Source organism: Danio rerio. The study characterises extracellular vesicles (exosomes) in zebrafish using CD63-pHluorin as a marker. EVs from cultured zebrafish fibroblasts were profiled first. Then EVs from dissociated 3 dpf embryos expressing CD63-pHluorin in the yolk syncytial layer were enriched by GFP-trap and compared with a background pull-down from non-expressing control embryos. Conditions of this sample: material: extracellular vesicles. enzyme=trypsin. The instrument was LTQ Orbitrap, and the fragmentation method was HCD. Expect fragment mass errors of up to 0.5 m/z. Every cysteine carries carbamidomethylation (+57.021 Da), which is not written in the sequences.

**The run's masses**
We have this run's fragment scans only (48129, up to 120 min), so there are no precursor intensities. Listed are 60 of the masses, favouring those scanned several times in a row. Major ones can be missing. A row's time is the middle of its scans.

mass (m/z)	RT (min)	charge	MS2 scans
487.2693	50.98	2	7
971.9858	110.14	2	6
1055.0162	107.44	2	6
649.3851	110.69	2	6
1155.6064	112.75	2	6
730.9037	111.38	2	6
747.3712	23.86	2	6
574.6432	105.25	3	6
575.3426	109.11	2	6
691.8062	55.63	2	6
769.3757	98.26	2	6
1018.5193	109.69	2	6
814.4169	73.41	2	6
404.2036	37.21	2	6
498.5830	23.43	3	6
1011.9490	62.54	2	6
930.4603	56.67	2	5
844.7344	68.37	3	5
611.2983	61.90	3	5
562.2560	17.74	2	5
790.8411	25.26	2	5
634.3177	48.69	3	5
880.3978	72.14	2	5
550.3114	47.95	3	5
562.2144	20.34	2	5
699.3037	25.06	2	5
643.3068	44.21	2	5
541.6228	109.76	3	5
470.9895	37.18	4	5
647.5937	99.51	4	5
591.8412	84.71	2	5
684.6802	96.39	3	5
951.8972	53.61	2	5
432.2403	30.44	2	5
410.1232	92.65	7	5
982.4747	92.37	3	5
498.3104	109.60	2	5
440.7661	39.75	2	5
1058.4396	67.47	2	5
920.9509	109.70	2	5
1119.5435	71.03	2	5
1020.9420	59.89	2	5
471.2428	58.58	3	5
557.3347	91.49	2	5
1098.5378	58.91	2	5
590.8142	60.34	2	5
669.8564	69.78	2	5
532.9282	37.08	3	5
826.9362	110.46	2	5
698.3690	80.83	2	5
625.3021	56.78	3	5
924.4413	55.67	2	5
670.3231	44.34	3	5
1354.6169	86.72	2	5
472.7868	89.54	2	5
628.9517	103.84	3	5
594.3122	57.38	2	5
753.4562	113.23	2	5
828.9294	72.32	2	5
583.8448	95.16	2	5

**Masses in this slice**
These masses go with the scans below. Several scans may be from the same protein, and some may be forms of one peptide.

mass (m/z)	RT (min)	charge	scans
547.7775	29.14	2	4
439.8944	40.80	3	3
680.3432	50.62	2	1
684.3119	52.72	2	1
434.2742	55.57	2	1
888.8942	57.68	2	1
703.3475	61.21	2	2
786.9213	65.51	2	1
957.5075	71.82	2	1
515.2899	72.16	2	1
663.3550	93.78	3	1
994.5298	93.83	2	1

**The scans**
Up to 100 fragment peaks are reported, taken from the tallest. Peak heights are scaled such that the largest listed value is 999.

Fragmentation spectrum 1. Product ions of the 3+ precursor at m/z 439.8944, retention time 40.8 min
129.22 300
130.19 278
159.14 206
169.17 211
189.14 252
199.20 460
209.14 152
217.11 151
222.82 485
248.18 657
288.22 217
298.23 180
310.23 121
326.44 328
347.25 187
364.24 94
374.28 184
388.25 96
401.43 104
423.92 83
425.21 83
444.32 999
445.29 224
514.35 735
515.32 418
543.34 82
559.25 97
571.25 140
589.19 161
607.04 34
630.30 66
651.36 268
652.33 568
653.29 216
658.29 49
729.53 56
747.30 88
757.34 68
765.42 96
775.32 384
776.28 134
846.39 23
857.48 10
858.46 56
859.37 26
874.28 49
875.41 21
Possible sequences:
1) SEDKEWVPVTK - 99%
From: Small ribosomal subunit protein uS5 (rps2, Q6NWC3)
Annotation: 159.14 [imm W], 189.14 [a2], 217.11 [b2], 222.82 [y4^2], 248.18 [y2], 347.25 [y3], 388.25 [b6^2], 444.32 [y4], 445.29 [y4+i], 543.34 [y5], 571.25 [b5-18], 589.19 [b5], 607.04 [y10-18^2], 729.53 [y6], 757.34 [b6-18], 775.32 [b6], 776.28 [b6+i], 846.39 [a7], 857.48 [b7-17], 858.46 [y7], 859.37 [y7+i], 874.28 [b7], 875.41 [b7+i]

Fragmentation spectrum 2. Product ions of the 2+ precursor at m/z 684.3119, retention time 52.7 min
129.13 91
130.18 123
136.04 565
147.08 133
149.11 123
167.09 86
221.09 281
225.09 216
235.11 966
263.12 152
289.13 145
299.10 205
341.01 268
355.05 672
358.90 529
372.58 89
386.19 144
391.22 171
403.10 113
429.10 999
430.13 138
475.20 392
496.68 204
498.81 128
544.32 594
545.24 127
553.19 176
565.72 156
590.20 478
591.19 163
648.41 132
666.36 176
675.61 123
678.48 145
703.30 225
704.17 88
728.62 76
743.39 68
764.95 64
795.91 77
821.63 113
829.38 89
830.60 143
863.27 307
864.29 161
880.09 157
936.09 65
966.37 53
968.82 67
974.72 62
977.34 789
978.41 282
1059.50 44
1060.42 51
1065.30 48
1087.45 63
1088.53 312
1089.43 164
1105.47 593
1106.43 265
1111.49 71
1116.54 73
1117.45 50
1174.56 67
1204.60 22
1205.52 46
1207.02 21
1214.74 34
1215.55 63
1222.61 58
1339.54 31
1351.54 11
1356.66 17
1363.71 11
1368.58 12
Possible sequences:
1) YVQNCIDWNR - 99%
From: protein-arginine deiminase (padi2, A0A8M2BJD0)
Annotation: 235.11 [a2], 263.12 [b2], 289.13 [y2], 391.22 [b3], 475.20 [y3], 544.32 [y8-18^2], 553.19 [y8^2], 590.20 [y4], 591.19 [y4+i], 703.30 [y5], 704.17 [y5+i], 863.27 [y6], 864.29 [y6+i], 977.34 [y7], 978.41 [y7+i], 1087.45 [y8-18], 1105.47 [y8], 1106.43 [y8+i], 1204.60 [y9]

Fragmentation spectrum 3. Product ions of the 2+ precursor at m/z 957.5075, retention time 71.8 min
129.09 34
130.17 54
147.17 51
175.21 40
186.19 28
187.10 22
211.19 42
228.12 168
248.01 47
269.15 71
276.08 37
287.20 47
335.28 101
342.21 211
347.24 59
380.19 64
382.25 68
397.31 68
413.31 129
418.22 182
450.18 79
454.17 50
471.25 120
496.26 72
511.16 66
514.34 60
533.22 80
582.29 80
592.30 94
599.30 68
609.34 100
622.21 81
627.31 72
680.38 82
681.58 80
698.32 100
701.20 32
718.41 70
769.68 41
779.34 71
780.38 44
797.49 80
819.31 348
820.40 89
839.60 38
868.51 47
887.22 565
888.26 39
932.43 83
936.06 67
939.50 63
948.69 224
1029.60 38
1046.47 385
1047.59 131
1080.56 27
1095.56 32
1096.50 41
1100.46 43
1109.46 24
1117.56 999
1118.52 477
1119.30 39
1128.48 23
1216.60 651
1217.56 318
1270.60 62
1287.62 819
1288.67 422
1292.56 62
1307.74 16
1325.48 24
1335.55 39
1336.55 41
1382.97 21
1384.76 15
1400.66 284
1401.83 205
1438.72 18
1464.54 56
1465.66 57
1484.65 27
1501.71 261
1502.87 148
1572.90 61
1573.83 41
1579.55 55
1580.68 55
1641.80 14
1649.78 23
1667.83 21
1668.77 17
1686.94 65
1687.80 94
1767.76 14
Possible sequences:
1) VQNATLAVANITNADAATR - 99%
From: Stomatin (stom, A0A0R4IGK4)
Annotation: 175.21 [y1], 211.19 [b2-17], 228.12 [b2], 276.08 [y2], 342.21 [b3], 347.24 [y3], 413.31 [b4], 418.22 [y4], 496.26 [b5-18], 514.34 [b5], 533.22 [y5], 599.30 [a6], 609.34 [b6-18], 627.31 [b6], 680.38 [b7-18], 698.32 [b7], 718.41 [y7], 779.34 [b8-18], 797.49 [b8], 819.31 [y8], 820.40 [y8+i], 868.51 [b9], 932.43 [y9], 948.69 [prec-18^2], 1046.47 [y10], 1047.59 [y10+i], 1095.56 [b11], 1100.46 [y11-17], 1117.56 [y11], 1118.52 [y11+i], 1216.60 [y12], 1217.56 [y12+i], 1270.60 [y13-17], 1287.62 [y13], 1288.67 [y13+i], 1400.66 [y14], 1401.83 [y14+i], 1484.65 [y15-17], 1501.71 [y15], 1502.87 [y15+i], 1572.90 [y16], 1573.83 [y16+i], 1686.94 [y17]

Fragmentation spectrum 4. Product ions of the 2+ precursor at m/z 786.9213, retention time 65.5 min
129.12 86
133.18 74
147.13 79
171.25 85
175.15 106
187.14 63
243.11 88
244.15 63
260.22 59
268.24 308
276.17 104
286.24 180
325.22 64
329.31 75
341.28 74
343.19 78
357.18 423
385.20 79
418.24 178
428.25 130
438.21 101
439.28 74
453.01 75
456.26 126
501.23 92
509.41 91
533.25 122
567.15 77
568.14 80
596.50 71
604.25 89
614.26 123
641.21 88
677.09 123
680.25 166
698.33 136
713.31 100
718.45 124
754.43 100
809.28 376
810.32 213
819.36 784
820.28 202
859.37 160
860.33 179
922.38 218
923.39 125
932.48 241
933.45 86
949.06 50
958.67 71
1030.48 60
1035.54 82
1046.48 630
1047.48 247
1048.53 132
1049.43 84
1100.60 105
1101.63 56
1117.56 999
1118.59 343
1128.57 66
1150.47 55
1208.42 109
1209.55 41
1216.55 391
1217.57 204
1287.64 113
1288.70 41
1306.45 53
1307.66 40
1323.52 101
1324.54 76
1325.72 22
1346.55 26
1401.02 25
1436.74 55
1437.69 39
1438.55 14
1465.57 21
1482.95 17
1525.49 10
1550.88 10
Relative to scan 3, the neutral mass is about 341.17 Da lighter. Shared peaks include scan 3's y5, y7, y8, y9, y10, y11, y12 and y13. Moved by the same mass: scan 3's b6 to 286.24 (b3 here), b7 to 357.18 (b4 here), b8 to 456.26 (b5 here), b11 to 754.43 (b8 here).
Possible sequences:
1) ATLAVANITNADAATR - 99%
From: Stomatin (stom, A0A0R4IGK4)
Annotation: 175.15 [y1], 268.24 [b3-18], 276.17 [y2], 286.24 [b3], 357.18 [b4], 418.24 [y4], 428.25 [a5], 438.21 [b5-18], 456.26 [b5], 509.41 [b6-18], 533.25 [y5], 604.25 [y6], 641.21 [b7], 718.45 [y7], 754.43 [b8], 819.36 [y8], 820.28 [y8+i], 932.48 [y9], 933.45 [y9+i], 1046.48 [y10], 1047.48 [y10+i], 1100.60 [y11-17], 1101.63 [y11-17+i], 1117.56 [y11], 1118.59 [y11+i], 1216.55 [y12], 1217.57 [y12+i], 1287.64 [y13], 1288.70 [y13+i]

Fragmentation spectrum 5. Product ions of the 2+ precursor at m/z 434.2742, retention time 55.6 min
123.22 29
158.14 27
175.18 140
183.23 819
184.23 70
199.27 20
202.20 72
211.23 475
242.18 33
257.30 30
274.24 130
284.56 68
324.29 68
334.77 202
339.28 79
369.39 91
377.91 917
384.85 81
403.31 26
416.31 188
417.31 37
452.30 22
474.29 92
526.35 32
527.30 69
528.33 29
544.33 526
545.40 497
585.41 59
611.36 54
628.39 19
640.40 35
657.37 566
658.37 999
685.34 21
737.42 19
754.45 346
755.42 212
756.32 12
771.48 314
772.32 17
Possible sequences:
1) LPLQLQR - 75%
2) LPIQQLR - 20%
The evidence is split between these peptides.
From: Stomatin (stom, A0A0R4IGK4), if the peptide is right
Annotation for the first candidate: 158.14 [y1-17], 175.18 [y1], 183.23 [a2], 211.23 [b2], 324.29 [b3], 377.91 [y6^2], 416.31 [y3], 417.31 [y3+i], 452.30 [b4], 526.35 [y4-18], 527.30 [y4-17], 528.33 [y4-17+i], 544.33 [y4], 640.40 [y5-17], 657.37 [y5], 737.42 [y6-17], 754.45 [y6], 755.42 [y6+i]

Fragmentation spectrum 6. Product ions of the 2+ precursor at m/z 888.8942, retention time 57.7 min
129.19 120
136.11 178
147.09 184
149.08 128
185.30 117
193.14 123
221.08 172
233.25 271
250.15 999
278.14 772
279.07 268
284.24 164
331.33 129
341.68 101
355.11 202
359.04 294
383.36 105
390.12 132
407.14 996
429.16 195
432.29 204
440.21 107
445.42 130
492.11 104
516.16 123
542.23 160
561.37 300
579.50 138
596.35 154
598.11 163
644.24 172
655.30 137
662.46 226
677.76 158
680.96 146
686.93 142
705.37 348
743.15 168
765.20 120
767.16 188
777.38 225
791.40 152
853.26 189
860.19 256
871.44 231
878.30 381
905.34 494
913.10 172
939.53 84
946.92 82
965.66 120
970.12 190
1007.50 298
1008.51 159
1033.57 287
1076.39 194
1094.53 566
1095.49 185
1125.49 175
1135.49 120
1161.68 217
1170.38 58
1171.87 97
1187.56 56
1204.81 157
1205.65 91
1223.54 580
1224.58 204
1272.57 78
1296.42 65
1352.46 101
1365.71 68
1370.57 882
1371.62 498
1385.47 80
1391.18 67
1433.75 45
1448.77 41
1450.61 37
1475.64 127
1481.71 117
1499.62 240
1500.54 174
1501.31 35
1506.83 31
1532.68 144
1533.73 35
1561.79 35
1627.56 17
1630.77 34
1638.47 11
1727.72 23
Possible sequences:
1) NYEFESETDTETIAK - 99%
From: Glutamine--fructose-6-phosphate aminotransferase [isomerizing] 1 isoform X1 (gfpt1, A0AC58G7W6)
Annotation: 129.19 [y1-18], 136.11 [imm Y], 147.09 [y1], 250.15 [a2], 278.14 [b2], 331.33 [y3], 390.12 [b3-17], 407.14 [b3], 432.29 [y4], 561.37 [y5], 655.30 [a5], 662.46 [y6], 777.38 [y7], 878.30 [y8], 1007.50 [y9], 1008.51 [y9+i], 1094.53 [y10], 1095.49 [y10+i], 1223.54 [y11], 1224.58 [y11+i], 1370.57 [y12], 1371.62 [y12+i], 1481.71 [y13-18], 1499.62 [y13], 1500.54 [y13+i], 1630.77 [b14]

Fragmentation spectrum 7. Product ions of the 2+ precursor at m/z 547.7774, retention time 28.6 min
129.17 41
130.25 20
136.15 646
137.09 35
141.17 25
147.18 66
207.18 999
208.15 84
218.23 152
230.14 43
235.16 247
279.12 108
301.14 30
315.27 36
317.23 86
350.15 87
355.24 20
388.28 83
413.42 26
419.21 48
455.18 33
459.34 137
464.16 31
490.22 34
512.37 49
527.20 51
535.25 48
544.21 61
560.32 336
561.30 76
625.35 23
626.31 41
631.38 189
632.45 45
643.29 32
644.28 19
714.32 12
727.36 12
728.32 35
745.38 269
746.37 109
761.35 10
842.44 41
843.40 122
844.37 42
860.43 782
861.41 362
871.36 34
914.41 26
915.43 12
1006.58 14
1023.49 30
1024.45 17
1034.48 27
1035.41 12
Possible sequences: no confident match

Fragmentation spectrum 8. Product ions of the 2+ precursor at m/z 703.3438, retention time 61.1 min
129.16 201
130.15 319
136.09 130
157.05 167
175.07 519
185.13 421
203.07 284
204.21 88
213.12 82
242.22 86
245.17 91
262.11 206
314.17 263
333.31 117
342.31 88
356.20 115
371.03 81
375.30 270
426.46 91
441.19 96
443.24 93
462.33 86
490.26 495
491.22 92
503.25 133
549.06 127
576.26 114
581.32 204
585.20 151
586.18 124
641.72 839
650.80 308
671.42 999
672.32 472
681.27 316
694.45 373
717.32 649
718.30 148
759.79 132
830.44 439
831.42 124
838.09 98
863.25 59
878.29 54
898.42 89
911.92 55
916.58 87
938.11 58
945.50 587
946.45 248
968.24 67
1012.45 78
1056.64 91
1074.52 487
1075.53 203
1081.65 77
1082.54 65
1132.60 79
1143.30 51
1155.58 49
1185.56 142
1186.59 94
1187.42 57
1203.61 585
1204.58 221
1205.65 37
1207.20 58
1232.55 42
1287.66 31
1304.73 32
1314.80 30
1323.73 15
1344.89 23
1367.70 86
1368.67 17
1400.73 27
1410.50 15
Possible sequences:
1) TTEEDLNIDISR - 99%
From: Very low-density lipoprotein receptor (vldlr, A0A8M2B1M8)
Annotation: 157.05 [y1-18], 175.07 [y1 or a2], 185.13 [b2-18], 203.07 [b2], 245.17 [y2-17], 262.11 [y2], 314.17 [b3-18], 375.30 [y3], 443.24 [b4-18], 490.26 [y4], 491.22 [y4+i], 576.26 [b5], 694.45 [prec-18^2], 717.32 [y6], 718.30 [y6+i], 830.44 [y7], 831.42 [y7+i], 898.42 [b8-18], 945.50 [y8], 946.45 [y8+i], 1074.52 [y9], 1075.53 [y9+i], 1185.56 [y10-18], 1186.59 [y10-18+i], 1203.61 [y10], 1204.58 [y10+i], 1287.66 [y11-17], 1304.73 [y11]

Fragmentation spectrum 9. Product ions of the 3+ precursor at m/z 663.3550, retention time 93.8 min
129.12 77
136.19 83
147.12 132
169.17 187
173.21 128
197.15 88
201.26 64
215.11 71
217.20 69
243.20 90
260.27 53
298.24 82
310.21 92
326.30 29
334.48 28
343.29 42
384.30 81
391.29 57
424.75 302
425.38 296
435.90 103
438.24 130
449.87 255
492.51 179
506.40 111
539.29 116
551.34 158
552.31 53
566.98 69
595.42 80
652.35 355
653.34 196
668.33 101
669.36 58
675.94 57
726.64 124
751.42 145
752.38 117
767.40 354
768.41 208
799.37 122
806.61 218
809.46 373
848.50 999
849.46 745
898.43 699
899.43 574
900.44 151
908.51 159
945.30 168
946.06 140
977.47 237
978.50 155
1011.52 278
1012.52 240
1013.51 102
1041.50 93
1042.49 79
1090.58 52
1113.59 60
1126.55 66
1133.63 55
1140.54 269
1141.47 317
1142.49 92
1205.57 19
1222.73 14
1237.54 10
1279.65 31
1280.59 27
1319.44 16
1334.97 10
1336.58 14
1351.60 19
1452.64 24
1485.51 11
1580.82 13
Possible sequences:
1) VN[Deamidated]GRPLEMIEPVTLQYK - 95%
From: Small ribosomal subunit protein uS9 (rps16, Q1LWH1)
Annotation: 129.12 [y1-18], 136.19 [imm Y], 147.12 [y1], 197.15 [b2-18], 215.11 [b2], 310.21 [y2], 384.30 [b7^2], 424.75 [y7^2], 438.24 [y3], 449.87 [b8^2], 506.40 [b9^2], 551.34 [y4], 552.31 [y4+i], 652.35 [y5], 653.34 [y5+i], 675.94 [y11^2], 751.42 [y6], 767.40 [b7], 768.41 [b7+i], 848.50 [y7], 898.43 [b8], 945.30 [y16^2], 977.47 [y8], 978.50 [y8+i], 1011.52 [b9], 1090.58 [y9], 1140.54 [b10], 1237.54 [b11], 1336.58 [b12]

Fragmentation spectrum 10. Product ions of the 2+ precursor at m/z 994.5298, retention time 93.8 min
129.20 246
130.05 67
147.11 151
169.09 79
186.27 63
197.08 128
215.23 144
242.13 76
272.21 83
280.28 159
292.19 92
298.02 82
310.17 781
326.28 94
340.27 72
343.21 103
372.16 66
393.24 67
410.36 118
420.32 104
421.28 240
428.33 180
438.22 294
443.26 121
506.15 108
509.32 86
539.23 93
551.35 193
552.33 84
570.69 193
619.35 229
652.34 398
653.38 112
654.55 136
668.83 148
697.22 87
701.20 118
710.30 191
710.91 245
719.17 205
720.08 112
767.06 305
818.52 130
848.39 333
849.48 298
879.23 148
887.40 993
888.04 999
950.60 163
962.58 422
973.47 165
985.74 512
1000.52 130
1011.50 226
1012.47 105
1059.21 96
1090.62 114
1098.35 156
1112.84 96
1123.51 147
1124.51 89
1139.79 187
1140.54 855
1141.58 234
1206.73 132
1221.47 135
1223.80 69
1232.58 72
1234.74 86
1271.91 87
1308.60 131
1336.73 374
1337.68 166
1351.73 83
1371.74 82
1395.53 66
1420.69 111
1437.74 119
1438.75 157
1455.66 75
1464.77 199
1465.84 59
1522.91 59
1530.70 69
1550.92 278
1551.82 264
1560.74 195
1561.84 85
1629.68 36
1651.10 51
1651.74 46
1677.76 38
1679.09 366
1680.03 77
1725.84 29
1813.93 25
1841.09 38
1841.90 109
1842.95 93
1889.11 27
Same neutral mass as scan 9, at another charge and at about the same time. Shared peaks include that scan's b12, y1, y2, y3, y4, y5, y7 and y9.
Possible sequences:
1) VN[Deamidated]GRPLEMIEPVTLQYK - 98%
From: Small ribosomal subunit protein uS9 (rps16, Q1LWH1)
Annotation: 129.20 [y1-18], 147.11 [y1], 197.08 [b2-18], 215.23 [b2], 272.21 [b3], 292.19 [y2-18], 310.17 [y2], 410.36 [b4-18], 420.32 [y3-18], 421.28 [y3-17], 428.33 [b4], 438.22 [y3], 551.35 [y4], 552.33 [y4+i], 619.35 [b11^2], 652.34 [y5], 653.38 [y5+i], 767.06 [b7 or b14-18^2], 848.39 [y7], 887.40 [y15^2], 985.74 [prec-18^2], 1011.50 [b9], 1012.47 [b9+i], 1090.62 [y9], 1123.51 [b10-17], 1124.51 [b10-17+i], 1140.54 [b10], 1141.58 [b10+i], 1221.47 [y10], 1336.73 [b12], 1337.68 [b12+i], 1420.69 [b13-17], 1437.74 [b13], 1522.91 [a14], 1550.92 [b14], 1551.82 [b14+i], 1560.74 [y13], 1561.84 [y13+i], 1679.09 [b15], 1680.03 [b15+i], 1813.93 [a16], 1841.90 [b16], 1842.95 [b16+i], 1889.11 [y16]

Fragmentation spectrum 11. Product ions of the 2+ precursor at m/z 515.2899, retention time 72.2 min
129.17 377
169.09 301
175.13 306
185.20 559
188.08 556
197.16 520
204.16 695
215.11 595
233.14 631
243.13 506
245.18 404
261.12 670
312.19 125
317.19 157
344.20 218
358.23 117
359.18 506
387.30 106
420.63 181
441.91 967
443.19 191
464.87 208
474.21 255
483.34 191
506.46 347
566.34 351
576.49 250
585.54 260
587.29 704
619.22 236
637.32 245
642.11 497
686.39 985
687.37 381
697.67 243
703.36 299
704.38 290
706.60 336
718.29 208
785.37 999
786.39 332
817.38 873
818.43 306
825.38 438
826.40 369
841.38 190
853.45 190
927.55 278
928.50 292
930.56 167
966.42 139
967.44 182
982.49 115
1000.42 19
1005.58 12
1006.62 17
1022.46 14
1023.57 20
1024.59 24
Possible sequences:
1) FPVVLDSPR - 99%
From: protein-arginine deiminase (padi2, A0A8M2BJD0)
Annotation: 175.13 [y1], 245.18 [b2], 344.20 [b3], 359.18 [y3], 441.91 [y8^2], 443.19 [b4], 474.21 [y4], 506.46 [prec-18^2], 587.29 [y5], 686.39 [y6], 687.37 [y6+i], 785.37 [y7], 786.39 [y7+i]

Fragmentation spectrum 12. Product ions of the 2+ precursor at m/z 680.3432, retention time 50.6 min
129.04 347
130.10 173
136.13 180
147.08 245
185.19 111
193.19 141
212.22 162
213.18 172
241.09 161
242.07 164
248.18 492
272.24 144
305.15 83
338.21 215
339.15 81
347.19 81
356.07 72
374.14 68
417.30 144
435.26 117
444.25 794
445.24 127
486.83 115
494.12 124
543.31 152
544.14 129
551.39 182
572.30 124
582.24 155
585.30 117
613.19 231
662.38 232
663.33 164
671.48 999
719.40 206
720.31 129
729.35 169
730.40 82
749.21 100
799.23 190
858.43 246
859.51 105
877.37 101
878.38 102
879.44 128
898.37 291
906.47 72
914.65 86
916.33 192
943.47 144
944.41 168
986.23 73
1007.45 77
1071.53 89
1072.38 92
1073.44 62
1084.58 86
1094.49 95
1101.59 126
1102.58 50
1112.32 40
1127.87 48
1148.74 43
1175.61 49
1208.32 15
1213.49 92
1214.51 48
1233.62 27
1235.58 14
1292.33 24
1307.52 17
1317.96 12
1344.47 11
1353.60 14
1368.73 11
Compared with scan 1, the neutral mass is about 42.01 Da heavier. Shared peaks include that scan's y2, y3, y4, y5, y6 and y7. Shifted by that mass: that scan's b7 to 916.33.
Possible sequences:
1) [Acetyl]-SEDKEWVPVTK - 75%
From: Small ribosomal subunit protein uS5 (rps2, Q6NWC3), if the peptide is right
Annotation: 129.04 [y1-18], 147.08 [y1], 241.09 [b2-18], 248.18 [y2], 272.24 [y5^2], 347.19 [y3], 356.07 [b3-18], 374.14 [b3], 444.25 [y4], 445.24 [y4+i], 543.31 [y5], 551.39 [y9^2], 613.19 [b5-18], 671.48 [prec-18^2], 729.35 [y6], 730.40 [y6+i], 799.23 [b6-18], 858.43 [y7], 859.51 [y7+i], 898.37 [b7-18], 916.33 [b7], 1084.58 [y9-17], 1094.49 [b9-18], 1101.59 [y9], 1102.58 [y9+i], 1213.49 [b10], 1214.51 [b10+i]

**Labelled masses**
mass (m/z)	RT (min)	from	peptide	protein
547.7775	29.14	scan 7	unassigned	-
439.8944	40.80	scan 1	SEDKEWVPVTK	rps2
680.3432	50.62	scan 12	[Acetyl]-SEDKEWVPVTK (uncertain)	rps2, if the peptide is right
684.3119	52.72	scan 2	YVQNCIDWNR	padi2
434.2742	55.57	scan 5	LPLQLQR (uncertain)	stom, if the peptide is right
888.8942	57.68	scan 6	NYEFESETDTETIAK	gfpt1
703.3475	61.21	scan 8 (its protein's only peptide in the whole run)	TTEEDLNIDISR	vldlr (rests on one peptide)
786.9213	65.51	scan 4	ATLAVANITNADAATR	stom
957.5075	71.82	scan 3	VQNATLAVANITNADAATR	stom
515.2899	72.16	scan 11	FPVVLDSPR	padi2
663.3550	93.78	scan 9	VN[Deamidated]GRPLEMIEPVTLQYK	rps16
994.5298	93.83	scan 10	VN[Deamidated]GRPLEMIEPVTLQYK	rps16

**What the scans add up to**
- Scans 2 and 11: 2 peptides of protein-arginine deiminase (padi2, A0A8M2BJD0). These scans cover residues 398-406 and 573-582 of its 701 residues.
- Scans 3 and 4: 2 peptides of Stomatin (stom, A0A0R4IGK4). These scans cover residues 149-167 of its 305 residues. Scan 5 may belong here too.